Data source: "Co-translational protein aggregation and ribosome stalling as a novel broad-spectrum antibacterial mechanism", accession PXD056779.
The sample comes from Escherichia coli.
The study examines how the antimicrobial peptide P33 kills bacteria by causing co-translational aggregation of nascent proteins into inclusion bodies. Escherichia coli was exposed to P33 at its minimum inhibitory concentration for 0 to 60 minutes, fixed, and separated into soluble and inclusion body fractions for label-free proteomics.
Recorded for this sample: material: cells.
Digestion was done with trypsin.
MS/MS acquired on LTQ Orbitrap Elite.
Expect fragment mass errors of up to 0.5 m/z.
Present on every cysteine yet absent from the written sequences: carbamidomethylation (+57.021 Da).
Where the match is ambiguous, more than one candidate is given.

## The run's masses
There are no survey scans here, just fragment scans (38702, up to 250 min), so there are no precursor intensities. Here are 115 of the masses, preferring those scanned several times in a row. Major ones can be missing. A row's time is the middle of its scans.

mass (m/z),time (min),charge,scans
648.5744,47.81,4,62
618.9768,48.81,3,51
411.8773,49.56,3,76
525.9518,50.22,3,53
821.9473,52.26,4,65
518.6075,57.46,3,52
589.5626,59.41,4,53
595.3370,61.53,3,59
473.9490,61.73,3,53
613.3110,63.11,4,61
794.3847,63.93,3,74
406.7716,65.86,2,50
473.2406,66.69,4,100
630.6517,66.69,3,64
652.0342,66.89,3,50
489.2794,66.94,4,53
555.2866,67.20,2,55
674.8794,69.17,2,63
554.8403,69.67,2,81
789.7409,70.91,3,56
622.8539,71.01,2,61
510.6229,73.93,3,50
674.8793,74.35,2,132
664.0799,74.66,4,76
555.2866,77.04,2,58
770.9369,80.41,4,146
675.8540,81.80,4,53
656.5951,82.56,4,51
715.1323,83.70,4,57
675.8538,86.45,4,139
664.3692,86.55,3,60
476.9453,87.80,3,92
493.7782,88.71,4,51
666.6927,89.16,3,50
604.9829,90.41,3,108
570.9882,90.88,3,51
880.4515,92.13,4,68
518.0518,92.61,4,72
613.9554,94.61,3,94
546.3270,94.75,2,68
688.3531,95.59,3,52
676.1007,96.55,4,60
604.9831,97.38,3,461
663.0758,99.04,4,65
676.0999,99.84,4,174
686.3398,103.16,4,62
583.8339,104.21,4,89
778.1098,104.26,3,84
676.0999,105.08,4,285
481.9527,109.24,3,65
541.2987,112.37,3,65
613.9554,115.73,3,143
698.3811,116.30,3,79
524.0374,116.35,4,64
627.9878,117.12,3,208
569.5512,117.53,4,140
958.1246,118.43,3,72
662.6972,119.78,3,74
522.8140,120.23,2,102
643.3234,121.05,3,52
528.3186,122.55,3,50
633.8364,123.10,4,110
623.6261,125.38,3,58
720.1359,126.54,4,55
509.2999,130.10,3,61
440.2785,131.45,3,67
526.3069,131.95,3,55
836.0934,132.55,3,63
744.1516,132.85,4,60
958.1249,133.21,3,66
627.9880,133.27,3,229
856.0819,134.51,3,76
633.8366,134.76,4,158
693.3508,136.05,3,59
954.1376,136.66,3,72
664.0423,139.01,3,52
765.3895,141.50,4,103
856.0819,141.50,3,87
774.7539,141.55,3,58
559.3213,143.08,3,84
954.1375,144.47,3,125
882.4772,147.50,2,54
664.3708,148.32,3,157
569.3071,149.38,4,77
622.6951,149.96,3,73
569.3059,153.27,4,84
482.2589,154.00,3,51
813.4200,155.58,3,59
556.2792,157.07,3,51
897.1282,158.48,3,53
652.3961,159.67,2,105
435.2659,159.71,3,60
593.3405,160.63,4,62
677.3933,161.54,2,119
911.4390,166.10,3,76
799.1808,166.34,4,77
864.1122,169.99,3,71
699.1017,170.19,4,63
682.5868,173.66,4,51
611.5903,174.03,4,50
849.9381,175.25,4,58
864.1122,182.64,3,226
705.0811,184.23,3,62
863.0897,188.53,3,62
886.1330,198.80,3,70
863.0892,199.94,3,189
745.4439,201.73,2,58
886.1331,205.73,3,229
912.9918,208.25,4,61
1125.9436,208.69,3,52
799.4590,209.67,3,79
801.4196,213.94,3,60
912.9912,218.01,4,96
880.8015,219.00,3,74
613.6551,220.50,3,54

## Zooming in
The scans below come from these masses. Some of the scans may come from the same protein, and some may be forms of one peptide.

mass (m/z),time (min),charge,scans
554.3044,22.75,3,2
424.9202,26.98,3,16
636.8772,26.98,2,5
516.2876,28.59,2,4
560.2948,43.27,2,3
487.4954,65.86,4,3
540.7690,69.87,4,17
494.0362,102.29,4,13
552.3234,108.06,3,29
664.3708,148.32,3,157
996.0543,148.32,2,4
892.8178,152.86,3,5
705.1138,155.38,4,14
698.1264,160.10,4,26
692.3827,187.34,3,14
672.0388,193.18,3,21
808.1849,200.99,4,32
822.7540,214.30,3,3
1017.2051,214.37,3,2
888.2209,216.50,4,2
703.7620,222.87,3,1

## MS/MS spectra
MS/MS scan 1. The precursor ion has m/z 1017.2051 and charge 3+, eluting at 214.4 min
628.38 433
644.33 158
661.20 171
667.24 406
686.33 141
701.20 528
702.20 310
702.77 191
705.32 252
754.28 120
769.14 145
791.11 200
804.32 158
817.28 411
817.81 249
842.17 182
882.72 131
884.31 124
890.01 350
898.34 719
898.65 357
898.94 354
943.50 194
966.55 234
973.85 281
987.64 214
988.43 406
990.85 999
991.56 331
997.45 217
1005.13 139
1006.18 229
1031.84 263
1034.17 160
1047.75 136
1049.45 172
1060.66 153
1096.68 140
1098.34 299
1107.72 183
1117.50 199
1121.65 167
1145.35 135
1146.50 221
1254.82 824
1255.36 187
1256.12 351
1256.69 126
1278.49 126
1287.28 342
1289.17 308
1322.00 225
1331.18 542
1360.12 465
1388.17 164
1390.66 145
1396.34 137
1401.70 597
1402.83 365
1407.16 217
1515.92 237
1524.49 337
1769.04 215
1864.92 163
Fragment assignments: y7 (661.20); y9 (817.28); y11 (987.64); y14 (1254.82); y15 (1401.70); y15^2+ (701.20); b15^2+ (898.34); b18^2+ (1031.84); b19^2+ (1060.66); b20^2+ (1117.50); b21^2+ (1145.35); b24^2+ (1287.28); b25^2+ (1331.18); y7-17 (644.33); y25-18^2+ (1256.69); b17-18^2+ (966.55); y15 iso1 (1402.83)
Rank 1: DKIYPIAQCNNAFIFPGIGLGVIASGASR
Reliability: fairly confident, 90%
Source protein: NAD-dependent malic enzyme (maeA, Q8XAS9)

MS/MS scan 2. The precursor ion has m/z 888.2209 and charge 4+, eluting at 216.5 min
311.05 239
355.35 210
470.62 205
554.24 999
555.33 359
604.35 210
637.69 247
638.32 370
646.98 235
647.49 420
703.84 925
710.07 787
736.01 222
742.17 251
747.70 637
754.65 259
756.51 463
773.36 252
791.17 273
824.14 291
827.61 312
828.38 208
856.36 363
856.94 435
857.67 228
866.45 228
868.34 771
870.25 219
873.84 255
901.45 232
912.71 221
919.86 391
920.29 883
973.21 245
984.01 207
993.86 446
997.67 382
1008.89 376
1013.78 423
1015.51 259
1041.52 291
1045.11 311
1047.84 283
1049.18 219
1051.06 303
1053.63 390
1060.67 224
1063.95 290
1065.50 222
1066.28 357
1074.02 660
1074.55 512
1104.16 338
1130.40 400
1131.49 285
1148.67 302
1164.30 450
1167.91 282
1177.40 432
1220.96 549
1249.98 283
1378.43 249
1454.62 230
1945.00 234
Fragment assignments: y11^2+ (604.35); y18^2+ (993.86); y22^3+ (791.17); y28^3+ (1013.78); b8 (866.45); b12^2+ (646.98); b13^2+ (703.84); b17^2+ (919.86); b23^3+ (827.61); y20-18^2+ (1063.95); y16^2+ or b16^2+ (856.36)
Rank 1: SPLLTPEKAIELLGTM(ox)QGGYNIHPLIDALDDAK
Reliability: fairly confident, 90%
Source protein: Aconitate hydratase B (acnB, P36683)

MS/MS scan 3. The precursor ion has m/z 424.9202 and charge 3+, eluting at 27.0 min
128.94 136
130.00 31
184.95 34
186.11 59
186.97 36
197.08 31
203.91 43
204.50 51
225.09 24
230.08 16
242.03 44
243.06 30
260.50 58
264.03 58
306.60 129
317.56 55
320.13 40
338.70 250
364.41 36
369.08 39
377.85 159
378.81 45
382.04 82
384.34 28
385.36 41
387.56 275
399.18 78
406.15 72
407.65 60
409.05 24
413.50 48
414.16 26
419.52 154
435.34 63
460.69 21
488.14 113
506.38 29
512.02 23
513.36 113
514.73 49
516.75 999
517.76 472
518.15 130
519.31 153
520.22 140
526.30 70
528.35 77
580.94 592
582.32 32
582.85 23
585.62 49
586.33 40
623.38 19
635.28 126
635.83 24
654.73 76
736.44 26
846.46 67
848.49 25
Fragment assignments: y3 (406.15); y4 (519.31); y7 (846.46); y8^2+ (488.14); y9^2+ (516.75); y10^3+ (387.56); b2 (242.03); b5 (526.30); b7^2+ (377.85); y9-18^3+ (338.70)
Rank 1: IKGKVLDICAR
Reliability: confident, 99%
Source protein: Serine hydroxymethyltransferase (glyA, Q8XA55)

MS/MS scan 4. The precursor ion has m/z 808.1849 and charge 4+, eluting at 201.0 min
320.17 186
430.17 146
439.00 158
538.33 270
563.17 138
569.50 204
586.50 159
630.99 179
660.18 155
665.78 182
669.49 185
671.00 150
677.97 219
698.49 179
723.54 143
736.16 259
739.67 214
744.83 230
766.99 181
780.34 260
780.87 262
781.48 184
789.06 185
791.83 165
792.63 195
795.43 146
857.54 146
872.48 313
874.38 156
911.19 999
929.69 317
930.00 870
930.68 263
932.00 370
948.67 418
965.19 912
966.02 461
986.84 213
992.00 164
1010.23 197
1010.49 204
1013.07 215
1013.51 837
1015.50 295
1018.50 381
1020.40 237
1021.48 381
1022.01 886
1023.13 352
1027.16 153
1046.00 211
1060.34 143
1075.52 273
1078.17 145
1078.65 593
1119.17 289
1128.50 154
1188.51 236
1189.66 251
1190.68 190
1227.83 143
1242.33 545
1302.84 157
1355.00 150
Fragment assignments: y6 (669.49); y16^2+ (872.48); y17^2+ (930.00); y18^2+ (965.19); y19^2+ (1022.01); y20^2+ (1078.17); y25^3+ (911.19); y26^3+ (948.67); y27^3+ (986.84); b6 (660.18); b10 (1075.52); b11 (1188.51)
Rank 1: ANSNICTSQVLLANIASLYAVYHGPVGLKR
Reliability: fairly confident, 90%
Source protein: Glycine dehydrogenase (decarboxylating) (gcvP, P33195)

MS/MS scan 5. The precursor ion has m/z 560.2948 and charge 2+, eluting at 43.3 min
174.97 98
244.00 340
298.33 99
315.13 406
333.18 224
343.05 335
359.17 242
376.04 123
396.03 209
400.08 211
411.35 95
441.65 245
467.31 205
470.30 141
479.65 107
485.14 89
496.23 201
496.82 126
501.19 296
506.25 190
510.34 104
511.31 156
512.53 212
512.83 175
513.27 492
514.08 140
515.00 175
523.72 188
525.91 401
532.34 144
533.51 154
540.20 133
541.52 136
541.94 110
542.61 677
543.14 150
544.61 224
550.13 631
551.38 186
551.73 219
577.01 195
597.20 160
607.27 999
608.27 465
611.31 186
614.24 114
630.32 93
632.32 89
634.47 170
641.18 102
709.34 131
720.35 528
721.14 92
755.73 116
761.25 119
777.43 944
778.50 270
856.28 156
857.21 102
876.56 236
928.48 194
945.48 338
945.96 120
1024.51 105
Fragment assignments: y1 (174.97); y3 (359.17); y4 (506.25); y5 (607.27); y6 (720.35); y7 (777.43); y8 (876.56); b3 (244.00); b4 (343.05); b5 (400.08); b6 (513.27); b7 (614.24); b8 (761.25); b10 (945.48); b9-18 (856.28); a4 (315.13); y9^2+ or b6-17 (496.23); precursor-18^2+ (551.38); b6 iso1 (514.08); y5 iso1 (608.27); y7 iso1 (778.50); b9-18 iso1 (857.21)
Rank 1: GADVGITM(ox)IAR
Reliability: confident, 99%
Source protein: NADH-quinone oxidoreductase subunit G (nuoG, Q8XCX2)

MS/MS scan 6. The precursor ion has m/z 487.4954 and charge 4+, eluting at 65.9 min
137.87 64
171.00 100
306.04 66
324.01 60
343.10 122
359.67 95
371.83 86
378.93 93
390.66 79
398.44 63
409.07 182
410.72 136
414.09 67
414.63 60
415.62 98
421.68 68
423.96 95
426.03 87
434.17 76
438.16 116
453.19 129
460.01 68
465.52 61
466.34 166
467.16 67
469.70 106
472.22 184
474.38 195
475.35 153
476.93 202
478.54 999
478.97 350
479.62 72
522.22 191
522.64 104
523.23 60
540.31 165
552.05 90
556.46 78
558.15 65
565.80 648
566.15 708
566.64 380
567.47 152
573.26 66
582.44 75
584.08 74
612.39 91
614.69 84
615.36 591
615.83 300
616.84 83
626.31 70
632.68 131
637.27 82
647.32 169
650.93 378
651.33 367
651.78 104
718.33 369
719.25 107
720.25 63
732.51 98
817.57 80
Fragment assignments: y5 (647.32); y6 (718.33); y6^2+ (359.67); y12^3+ (478.54); b10^2+ (615.36); b10^3+ (410.72); b11^2+ (650.93); b5-18 (626.31); y6 iso1 (719.25)
Rank 1: QTREEVAMQRAELEEK
Reliability: leaning, 80%
Close rivals: another sequence or form - doubtful, 20%
Source protein: Murein hydrolase activator EnvC (envC, P37690), if the peptide is right

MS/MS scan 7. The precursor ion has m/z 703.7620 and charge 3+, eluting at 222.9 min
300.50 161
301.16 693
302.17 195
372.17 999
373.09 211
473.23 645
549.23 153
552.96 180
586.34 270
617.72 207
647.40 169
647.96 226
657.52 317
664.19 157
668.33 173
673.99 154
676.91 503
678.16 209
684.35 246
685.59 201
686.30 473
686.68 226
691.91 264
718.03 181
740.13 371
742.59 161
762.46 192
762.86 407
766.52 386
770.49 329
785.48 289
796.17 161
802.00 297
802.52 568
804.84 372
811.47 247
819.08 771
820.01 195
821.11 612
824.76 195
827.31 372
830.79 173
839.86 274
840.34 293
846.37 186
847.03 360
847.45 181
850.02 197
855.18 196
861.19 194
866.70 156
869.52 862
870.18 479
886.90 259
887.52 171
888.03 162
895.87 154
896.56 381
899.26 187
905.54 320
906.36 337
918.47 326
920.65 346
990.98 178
Fragment assignments: y3 (301.16); y4 (372.17); y5 (473.23); y6 (586.34); y15^2+ (742.59); y20^2+ (990.98); b15^2+ (762.86); b16^2+ (819.08); b17^2+ (869.52); b18^2+ (905.54); y4 iso1 (373.09)
Rank 1: KIVVSVAADIMALVLLTAPGK
Reliability: fairly confident, 90%
Source protein: Glycine dehydrogenase (decarboxylating) (gcvP, P33195)

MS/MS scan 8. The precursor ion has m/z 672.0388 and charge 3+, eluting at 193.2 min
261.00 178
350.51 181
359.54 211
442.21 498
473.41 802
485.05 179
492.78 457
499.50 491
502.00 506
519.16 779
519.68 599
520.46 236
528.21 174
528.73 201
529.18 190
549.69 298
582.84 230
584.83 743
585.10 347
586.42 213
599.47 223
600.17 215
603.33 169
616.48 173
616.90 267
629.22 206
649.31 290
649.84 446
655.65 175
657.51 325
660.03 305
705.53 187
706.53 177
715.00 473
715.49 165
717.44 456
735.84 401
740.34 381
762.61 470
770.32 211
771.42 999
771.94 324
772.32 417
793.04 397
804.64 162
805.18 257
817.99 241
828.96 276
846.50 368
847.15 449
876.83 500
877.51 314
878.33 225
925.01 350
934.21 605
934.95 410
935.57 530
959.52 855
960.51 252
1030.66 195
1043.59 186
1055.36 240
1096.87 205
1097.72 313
Fragment assignments: y4 (473.41); y5 (586.42); y6 (717.44); y7 (846.50); y8 (959.52); y9 (1030.66); b9 (770.32); b10^2+ (442.21); b11^2+ (492.78); b12^2+ (528.73); b13^2+ (584.83); b15^2+ (715.00); b16^2+ (771.42); y6^2+ or y3 (359.54); b14^2+ or y12-18^2+ (649.31); y8 iso1 (960.51)
Rank 1: AGNKGAEAALTALEMINVLK
Reliability: confident, 99%
Source protein: 6,7-dimethyl-8-ribityllumazine synthase (ribH, P61717)

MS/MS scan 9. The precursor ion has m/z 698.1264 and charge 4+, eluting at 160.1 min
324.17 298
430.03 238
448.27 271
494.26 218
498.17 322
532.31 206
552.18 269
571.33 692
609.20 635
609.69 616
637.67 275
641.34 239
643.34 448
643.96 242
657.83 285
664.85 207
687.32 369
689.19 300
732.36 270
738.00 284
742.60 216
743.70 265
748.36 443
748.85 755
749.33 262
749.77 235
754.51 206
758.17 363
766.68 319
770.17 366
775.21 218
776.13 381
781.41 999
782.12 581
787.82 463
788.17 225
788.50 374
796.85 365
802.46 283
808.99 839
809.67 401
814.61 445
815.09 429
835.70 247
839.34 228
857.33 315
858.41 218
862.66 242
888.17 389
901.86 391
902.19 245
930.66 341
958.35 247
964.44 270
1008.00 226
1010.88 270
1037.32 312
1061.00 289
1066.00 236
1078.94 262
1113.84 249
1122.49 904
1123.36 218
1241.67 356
Fragment assignments: y5 (532.31); y7 (775.21); y9^2+ (494.26); y14^2+ (787.82); y15^3+ (571.33); y16^3+ (609.69); y20^2+ (1078.94); y21^2+ (1122.49); y23^3+ (814.61); b4 (448.27); b8 (748.36); b10 (964.44); b13^2+ (664.85); b17^2+ (901.86); b18^2+ (958.35); b19^2+ (1008.00); b20^2+ (1066.00)
Rank 1: GYKVVSGGTDNHLFLVDLVDKNLTGK
Reliability: confident, 99%
Source protein: Serine hydroxymethyltransferase (glyA, Q8XA55)

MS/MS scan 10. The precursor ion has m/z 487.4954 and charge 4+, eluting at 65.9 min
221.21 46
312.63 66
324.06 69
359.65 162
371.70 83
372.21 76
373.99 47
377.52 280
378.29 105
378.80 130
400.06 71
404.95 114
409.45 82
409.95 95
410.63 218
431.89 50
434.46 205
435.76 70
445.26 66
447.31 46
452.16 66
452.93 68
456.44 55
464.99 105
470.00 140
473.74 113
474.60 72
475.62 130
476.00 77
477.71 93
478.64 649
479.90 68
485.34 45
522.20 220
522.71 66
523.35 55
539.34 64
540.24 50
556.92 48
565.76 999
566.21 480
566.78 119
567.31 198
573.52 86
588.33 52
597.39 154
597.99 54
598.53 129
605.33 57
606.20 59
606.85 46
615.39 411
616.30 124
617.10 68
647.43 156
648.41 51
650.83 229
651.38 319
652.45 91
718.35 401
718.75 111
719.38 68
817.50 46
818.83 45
Fragment assignments: y5 (647.43); y6 (718.35); y9^3+ (378.80); y12^3+ (478.64); y14^3+ (573.52); b10^2+ (615.39); b11^2+ (650.83); b11^3+ (434.46); y5 iso1 (648.41)
Rank 1: QTREEVAMQRAELEEK
Reliability: fairly confident, 90%
Source protein: Murein hydrolase activator EnvC (envC, P37690)

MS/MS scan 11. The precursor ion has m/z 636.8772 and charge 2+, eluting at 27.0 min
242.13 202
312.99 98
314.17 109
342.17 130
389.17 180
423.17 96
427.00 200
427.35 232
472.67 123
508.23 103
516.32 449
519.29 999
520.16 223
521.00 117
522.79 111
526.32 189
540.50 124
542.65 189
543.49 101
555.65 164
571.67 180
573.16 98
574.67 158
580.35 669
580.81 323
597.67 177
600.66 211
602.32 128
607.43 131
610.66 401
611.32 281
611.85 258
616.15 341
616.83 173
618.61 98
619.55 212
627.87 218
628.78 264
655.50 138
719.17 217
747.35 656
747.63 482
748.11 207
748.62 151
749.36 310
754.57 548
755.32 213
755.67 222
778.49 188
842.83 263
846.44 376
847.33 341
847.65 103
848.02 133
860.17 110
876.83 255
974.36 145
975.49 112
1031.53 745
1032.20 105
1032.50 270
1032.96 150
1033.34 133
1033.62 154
The same neutral mass as scan 3, in a different charge state and at about the same time. Shared peaks include scan 3's b2, b5, y4, y7 and y9^2+.
Fragment assignments: y4 (519.29); y6 (747.35); y7 (846.44); y9 (1031.53); y9^2+ (516.32); y10^2+ (580.35); b2 (242.13); b4 (427.35); b5 (526.32); b7 (754.57); y3-17 (389.17); precursor-18^2+ (627.87); y4 iso1 (520.16)
Rank 1: IKGKVLDICAR
Reliability: confident, 99%
Source protein: Serine hydroxymethyltransferase (glyA, Q8XA55)

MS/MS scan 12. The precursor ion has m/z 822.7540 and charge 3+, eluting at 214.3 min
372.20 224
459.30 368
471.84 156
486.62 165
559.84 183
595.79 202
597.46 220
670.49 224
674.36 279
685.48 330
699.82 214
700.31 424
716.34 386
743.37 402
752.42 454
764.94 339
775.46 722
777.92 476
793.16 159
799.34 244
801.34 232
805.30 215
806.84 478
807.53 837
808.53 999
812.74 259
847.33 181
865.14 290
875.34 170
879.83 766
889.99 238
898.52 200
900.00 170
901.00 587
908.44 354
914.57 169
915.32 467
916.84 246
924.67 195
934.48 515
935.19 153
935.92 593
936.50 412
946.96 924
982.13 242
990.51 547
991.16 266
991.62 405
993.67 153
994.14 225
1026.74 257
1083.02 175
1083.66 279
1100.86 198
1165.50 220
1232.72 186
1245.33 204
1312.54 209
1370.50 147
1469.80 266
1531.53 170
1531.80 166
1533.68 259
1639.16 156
Fragment assignments: y5 (597.46); y7 (807.53); y11^2+ (700.31); y12^2+ (743.37); y14^2+ (898.52); y15^2+ (934.48); y16^2+ (990.51); y18^2+ (1083.02); b13 (1531.53); b8-17 (801.34); b16^2+ or y8 (935.92)
Rank 1: N(deam)GENALAFYSHYYQPLPLVLR
Reliability: tentative, 40%
Close rivals: NGENALAFYSHYYQ(deam)PLPLVLR - doubtful, 35%; NGEN(deam)ALAFYSHYYQPLPLVLR - doubtful, 5%; another sequence or form - doubtful, 20%
Source protein: Bifunctional aspartokinase/homoserine dehydrogenase 1 (thrA, P00561), if the peptide is right

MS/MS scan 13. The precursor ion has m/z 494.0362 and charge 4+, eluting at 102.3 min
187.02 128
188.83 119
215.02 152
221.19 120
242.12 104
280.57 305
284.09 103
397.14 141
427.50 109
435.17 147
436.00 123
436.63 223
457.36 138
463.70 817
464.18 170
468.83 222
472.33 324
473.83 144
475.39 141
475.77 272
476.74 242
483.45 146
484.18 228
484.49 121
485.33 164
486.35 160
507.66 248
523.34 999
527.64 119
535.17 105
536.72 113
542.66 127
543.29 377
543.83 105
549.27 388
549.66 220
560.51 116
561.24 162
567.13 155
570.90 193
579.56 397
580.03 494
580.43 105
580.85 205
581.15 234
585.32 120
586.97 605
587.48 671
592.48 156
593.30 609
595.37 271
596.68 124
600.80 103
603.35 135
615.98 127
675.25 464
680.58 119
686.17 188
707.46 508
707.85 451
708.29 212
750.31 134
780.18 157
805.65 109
Fragment assignments: y2 (284.09); y3 (397.14); y4 (560.51); y5 (675.25); b2 (215.02); b5 (585.32); b9^2+ (536.72); b10^2+ (593.30); b12^2+ (707.46); b12^3+ (472.33); b8^2+ or y11^3+ (463.70)
Rank 1: TIIKESRPFILDYLHK
Reliability: confident, 99%
Source protein: Oxygen-insensitive NADPH nitroreductase (nfsA, P17117)

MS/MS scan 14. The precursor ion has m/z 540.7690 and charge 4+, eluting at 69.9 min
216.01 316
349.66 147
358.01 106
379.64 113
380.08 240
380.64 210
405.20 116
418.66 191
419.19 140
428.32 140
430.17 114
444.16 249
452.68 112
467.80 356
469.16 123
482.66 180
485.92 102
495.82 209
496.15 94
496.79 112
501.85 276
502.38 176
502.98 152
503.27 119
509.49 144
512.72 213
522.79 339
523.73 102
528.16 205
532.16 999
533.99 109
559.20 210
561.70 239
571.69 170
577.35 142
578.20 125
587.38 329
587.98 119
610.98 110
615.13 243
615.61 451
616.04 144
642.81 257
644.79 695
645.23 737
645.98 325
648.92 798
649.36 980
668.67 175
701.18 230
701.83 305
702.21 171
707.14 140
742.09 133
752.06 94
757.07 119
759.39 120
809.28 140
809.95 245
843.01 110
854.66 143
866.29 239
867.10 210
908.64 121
Fragment assignments: y10^2+ (587.38); y11^2+ (645.23); y12^2+ (701.83); y13^2+ (752.06); y16^3+ (615.61); y17^3+ (649.36); b2 (216.01); b4 (430.17); b7 (759.39); b10^2+ (522.79)
Rank 1: SQTIDLTLDGLSCGHCVKR
Reliability: confident, 99%
Source protein: Copper-exporting P-type ATPase (copA, Q8XD24)

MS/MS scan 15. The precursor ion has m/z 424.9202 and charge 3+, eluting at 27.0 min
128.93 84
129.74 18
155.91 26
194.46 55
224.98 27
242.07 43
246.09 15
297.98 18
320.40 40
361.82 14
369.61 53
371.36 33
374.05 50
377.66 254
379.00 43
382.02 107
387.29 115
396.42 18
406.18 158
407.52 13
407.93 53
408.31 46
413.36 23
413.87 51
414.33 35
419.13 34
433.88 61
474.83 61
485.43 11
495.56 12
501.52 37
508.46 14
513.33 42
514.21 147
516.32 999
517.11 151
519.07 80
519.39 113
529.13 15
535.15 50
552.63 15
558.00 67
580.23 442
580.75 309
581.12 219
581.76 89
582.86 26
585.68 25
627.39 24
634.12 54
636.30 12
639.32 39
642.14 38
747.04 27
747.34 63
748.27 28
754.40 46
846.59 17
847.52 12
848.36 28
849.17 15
The same precursor as scan 3 and at about the same time. Shared peaks include scan 3's b2, b7^2+, y3, y4, y9^2+ and y10^3+.
Fragment assignments: y3 (406.18); y4 (519.39); y5 (634.12); y6 (747.34); y9^2+ (516.32); y10^2+ (580.23); y10^3+ (387.29); b2 (242.07); b6 (639.32); b6^2+ (320.40); b7 (754.40); b7^2+ (377.66); b9^2+ (514.21); y6 iso1 (748.27)
Rank 1: IKGKVLDICAR
Reliability: confident, 99%
Source protein: Serine hydroxymethyltransferase (glyA, Q8XA55)

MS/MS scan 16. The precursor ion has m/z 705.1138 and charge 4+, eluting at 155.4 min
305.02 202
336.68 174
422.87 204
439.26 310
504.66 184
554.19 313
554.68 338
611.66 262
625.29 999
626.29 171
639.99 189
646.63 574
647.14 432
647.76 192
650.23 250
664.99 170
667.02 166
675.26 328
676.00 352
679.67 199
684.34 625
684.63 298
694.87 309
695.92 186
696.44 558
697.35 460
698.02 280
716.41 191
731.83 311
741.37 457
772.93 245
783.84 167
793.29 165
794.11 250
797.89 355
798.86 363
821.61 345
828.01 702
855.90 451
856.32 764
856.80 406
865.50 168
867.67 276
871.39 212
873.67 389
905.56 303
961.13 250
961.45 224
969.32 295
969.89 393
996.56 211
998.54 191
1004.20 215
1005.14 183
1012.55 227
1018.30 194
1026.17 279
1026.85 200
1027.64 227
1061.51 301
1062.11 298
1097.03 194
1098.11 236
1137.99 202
Fragment assignments: y3 (439.26); y4 (625.29); y5 (696.44); y12^2+ (741.37); y13^2+ (798.86); y14^2+ (856.32); y15^2+ (905.56); y17^3+ (676.00); y22^3+ (873.67); b10^2+ (554.68); b14^2+ (797.89); b17^2+ (969.89); b18^2+ (1026.17); b18^3+ (684.63); b19^2+ (1061.51); b20^2+ (1097.03); b21^3+ (794.11); y4 iso1 (626.29)
Rank 1: AKHPLFVTNVDDTRLDDIAAWTYR
Reliability: confident, 99%
Source protein: NADH-quinone oxidoreductase subunit G (nuoG, Q8XCX2)

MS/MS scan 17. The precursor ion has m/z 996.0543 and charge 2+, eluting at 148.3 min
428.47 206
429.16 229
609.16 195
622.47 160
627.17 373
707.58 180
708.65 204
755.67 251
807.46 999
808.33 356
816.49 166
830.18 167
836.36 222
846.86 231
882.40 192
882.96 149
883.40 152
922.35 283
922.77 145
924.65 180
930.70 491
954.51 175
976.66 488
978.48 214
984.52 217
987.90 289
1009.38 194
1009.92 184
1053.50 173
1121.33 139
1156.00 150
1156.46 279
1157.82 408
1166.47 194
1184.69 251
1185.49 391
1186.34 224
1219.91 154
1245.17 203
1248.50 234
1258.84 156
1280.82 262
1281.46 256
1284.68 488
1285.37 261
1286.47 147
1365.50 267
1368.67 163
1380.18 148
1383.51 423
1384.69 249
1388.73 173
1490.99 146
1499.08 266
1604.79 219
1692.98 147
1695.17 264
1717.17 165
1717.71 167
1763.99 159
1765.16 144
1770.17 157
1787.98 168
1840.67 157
Fragment assignments: b9 (930.70); b11 (1156.46); b12 (1284.68)
Rank 1: IAVEVAYALPEKQYLQR
Reliability: tentative, 40%
Close rivals: another sequence or form - tentative, 60%
Source protein: UPF0125 protein RatB (ratB, P52119), if the peptide is right

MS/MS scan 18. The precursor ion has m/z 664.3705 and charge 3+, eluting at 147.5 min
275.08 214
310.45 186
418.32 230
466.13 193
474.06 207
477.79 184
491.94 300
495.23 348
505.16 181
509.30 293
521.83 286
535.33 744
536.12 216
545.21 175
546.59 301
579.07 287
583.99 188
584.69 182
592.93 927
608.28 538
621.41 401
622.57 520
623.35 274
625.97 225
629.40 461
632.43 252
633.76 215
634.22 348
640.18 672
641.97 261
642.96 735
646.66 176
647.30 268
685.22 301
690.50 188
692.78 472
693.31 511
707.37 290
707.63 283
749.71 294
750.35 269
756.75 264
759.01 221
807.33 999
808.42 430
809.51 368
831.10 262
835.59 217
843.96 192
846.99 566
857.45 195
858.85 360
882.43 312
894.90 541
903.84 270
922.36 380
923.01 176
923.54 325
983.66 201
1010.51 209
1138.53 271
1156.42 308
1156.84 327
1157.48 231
Fragment assignments: y3 (275.08); y7 (693.31); y8 (750.35); y9 (807.33); y11^2+ (505.16); y18^2+ (882.43); b5 (495.23); b6 (608.28); b7 (707.37); b8 (835.59); b8^2+ (418.32); b9^2+ (491.94); b14^2+ (685.22); b17^2+ (858.85); b19^2+ (922.36); y5 or b10^2+ (535.33); y9 iso1 (808.42)
Rank 1: VKAPVIVQFSNGGASFIAGK isolated at M+1
Reliability: fairly confident, 90%
Source protein: Fructose-bisphosphate aldolase class 2 (fbaA, P0AB72)

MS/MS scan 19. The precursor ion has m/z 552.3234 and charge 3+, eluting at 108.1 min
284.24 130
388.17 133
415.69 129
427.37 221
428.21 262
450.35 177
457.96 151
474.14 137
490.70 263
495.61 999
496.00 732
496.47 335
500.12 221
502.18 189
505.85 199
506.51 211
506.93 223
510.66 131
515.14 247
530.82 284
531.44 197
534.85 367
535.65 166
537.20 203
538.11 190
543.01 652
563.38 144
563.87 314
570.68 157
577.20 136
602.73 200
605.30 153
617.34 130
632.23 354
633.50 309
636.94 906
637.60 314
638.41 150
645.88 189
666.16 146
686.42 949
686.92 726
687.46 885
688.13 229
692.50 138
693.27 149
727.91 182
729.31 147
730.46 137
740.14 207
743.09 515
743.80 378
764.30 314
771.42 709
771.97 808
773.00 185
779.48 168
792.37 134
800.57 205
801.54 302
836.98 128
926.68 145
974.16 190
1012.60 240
Fragment assignments: y3 (388.17); y6 (729.31); y7 (800.57); y9^2+ (505.85); y10^2+ (563.38); y11^2+ (636.94); y12^2+ (686.42); y13^2+ (743.09); y13^3+ (496.00); y14^2+ (771.42); b3 (284.24); b8^2+ (428.21); b9 (926.68)
Rank 1: LGIVM(ox)DPIANINIKK
Reliability: confident, 99%
Source protein: Glutathione synthetase (gshB, P58578)

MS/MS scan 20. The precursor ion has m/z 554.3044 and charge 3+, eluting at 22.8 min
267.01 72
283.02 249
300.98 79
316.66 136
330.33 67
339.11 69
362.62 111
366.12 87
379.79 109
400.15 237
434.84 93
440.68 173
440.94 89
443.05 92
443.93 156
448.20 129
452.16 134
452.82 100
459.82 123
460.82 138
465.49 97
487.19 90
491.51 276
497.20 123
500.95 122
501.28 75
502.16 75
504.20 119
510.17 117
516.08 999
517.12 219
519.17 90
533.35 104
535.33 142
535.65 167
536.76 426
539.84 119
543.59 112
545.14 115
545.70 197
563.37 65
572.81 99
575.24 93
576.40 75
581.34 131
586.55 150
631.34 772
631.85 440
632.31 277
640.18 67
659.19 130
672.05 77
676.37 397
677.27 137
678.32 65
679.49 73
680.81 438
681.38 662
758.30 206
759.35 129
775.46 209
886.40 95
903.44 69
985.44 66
Fragment assignments: y5 (575.24); y6 (676.37); y7 (775.46); y8 (903.44); y8^2+ (452.16); y10^2+ (545.70); y12^2+ (631.34); y13^2+ (680.81); y15^3+ (516.08); b3 (300.98); b4 (400.15); b5 (501.28); b7 (659.19); b7^2+ (330.33); b8 (758.30); b8^2+ (379.79); b9 (886.40); b10 (985.44); b11^2+ (543.59); y13-18^2+ (672.05); b3-18 (283.02); y6 iso1 (677.27); b8 iso1 (759.35)
Rank 1: DGKVTASVQVTNTGKR
Reliability: confident, 99%
Source protein: Periplasmic beta-glucosidase (bglX, P33363)

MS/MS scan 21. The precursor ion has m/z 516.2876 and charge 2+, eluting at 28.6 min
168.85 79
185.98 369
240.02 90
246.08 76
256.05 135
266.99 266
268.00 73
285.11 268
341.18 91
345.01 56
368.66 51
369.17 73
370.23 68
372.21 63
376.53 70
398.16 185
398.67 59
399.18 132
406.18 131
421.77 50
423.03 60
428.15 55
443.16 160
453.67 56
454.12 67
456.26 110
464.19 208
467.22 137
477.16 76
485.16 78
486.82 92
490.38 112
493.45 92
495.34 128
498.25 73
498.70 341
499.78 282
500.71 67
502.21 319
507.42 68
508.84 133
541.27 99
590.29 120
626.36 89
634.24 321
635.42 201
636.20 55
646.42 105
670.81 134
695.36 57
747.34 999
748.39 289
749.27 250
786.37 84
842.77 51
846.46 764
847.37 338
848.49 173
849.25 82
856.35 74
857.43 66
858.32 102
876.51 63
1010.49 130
Against scan 3, this peptide measures about 241.18 Da lighter. The peaks in common include scan 3's y3 and y7. Moved by the same mass: scan 3's b5 to 285.11 (b3 here).
Fragment assignments: y2 (246.08); y3 (406.18); y5 (634.24); y6 (747.34); y7 (846.46); b2 (185.98); b3 (285.11); b4 (398.16); b6 (626.36); b7 (786.37); b8 (857.43); y4-17 (502.21); a5 (485.16); precursor-18^2+ (507.42); y6 iso1 (748.39); y7 iso1 (847.37)
Rank 1: GKVLDICAR
Reliability: confident, 99%
Source protein: Serine hydroxymethyltransferase (glyA, Q8XA55)

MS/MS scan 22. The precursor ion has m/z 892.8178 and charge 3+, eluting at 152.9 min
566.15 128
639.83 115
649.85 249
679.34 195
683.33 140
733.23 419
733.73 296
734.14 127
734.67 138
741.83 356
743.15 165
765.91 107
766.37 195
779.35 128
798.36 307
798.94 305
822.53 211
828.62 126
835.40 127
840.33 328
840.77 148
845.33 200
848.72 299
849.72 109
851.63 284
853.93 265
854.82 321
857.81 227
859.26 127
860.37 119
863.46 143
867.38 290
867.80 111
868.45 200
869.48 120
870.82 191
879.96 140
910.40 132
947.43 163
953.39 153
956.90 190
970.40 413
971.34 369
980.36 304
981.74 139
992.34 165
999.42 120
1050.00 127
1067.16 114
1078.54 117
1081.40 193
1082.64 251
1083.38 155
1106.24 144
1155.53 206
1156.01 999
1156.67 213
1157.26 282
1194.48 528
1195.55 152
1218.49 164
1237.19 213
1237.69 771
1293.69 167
Fragment assignments: y6 (679.34); y7 (766.37); y8 (867.38); y9 (980.36); y11 (1194.48); y12 (1293.69); y16^2+ (853.93); y17^2+ (910.40); b8 (970.40); b13^2+ (741.83); b14^2+ (798.36); b18^2+ (999.42); b20^2+ (1106.24); b21^2+ (1156.01); b22^2+ (1237.19); b8-17 (953.39); y10 or y20^2+ (1081.40); y11 iso1 (1195.55)
Rank 1: LHTYRDAIPTQSVLTITSNVVYGK
Reliability: confident, 99%
Source protein: Formate acetyltransferase 1 (pflB, P09373)

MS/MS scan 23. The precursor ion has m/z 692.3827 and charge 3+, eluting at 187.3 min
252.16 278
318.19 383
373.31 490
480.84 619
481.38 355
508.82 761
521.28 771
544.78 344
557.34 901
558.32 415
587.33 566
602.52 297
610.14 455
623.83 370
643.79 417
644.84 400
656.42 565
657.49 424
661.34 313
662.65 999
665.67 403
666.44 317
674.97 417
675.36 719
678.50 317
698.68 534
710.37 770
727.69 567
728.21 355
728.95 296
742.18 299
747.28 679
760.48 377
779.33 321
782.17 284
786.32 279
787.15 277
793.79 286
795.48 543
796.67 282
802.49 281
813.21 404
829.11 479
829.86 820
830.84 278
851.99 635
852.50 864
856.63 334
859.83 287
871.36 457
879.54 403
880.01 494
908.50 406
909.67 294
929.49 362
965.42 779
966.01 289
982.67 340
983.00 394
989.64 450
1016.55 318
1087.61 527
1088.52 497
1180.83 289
Fragment assignments: y3 (373.31); y5 (557.34); y6 (656.42); y8 (856.63); y9 (1016.55); y10 (1087.61); y10^2+ (544.78); y16^2+ (829.11); y17^2+ (879.54); b3 (318.19); b13^2+ (674.97); b14^2+ (710.37); b16^2+ (795.48); b17^2+ (851.99); b18^2+ (908.50); b16-18^2+ (786.32); y5 iso1 (558.32)
Rank 1: LGFTGRGEGIACEAVALLIK
Reliability: confident, 99%
Source protein: 2-C-methyl-D-erythritol 2,4-cyclodiphosphate synthase (ispF, P62618)

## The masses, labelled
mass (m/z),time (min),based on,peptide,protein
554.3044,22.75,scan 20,DGKVTASVQVTNTGKR,bglX
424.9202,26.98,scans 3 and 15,IKGKVLDICAR,glyA
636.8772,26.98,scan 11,IKGKVLDICAR,glyA
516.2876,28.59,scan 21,GKVLDICAR,glyA
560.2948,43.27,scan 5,GADVGITM(ox)IAR,nuoG
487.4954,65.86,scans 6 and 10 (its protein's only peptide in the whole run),QTREEVAMQRAELEEK,envC (rests on one peptide)
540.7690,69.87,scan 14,SQTIDLTLDGLSCGHCVKR,copA
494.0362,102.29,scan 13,TIIKESRPFILDYLHK,nfsA
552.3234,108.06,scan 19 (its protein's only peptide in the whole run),LGIVM(ox)DPIANINIKK,gshB (rests on one peptide)
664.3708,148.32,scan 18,VKAPVIVQFSNGGASFIAGK isolated at M+1,fbaA
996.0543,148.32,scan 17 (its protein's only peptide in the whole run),IAVEVAYALPEKQYLQR (only a guess),"ratB, if the peptide is right (rests on one peptide)"
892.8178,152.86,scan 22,LHTYRDAIPTQSVLTITSNVVYGK,pflB
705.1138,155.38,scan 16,AKHPLFVTNVDDTRLDDIAAWTYR,nuoG
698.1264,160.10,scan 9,GYKVVSGGTDNHLFLVDLVDKNLTGK,glyA
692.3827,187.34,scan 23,LGFTGRGEGIACEAVALLIK,ispF
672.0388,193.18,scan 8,AGNKGAEAALTALEMINVLK,ribH
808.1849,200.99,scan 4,ANSNICTSQVLLANIASLYAVYHGPVGLKR,gcvP
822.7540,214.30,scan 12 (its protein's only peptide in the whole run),N(deam)GENALAFYSHYYQPLPLVLR (only a guess),"thrA, if the peptide is right (rests on one peptide)"
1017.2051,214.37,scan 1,DKIYPIAQCNNAFIFPGIGLGVIASGASR,maeA
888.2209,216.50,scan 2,SPLLTPEKAIELLGTM(ox)QGGYNIHPLIDALDDAK,acnB
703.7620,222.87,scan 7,KIVVSVAADIMALVLLTAPGK,gcvP

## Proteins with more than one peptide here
- Scans 3, 9, 11, 15 and 21: 3 peptides of Serine hydroxymethyltransferase (glyA, Q8XA55). These scans cover residues 306-331 and 402-412 of its 417 residues.
- Scans 4 and 7: 2 peptides of Glycine dehydrogenase (decarboxylating) (gcvP, P33195). These scans cover residues 240-260 and 330-359 of its 957 residues.
- Scans 5 and 16: 2 peptides of NADH-quinone oxidoreductase subunit G (nuoG, Q8XCX2). These scans cover residues 425-448 and 524-534 of its 908 residues.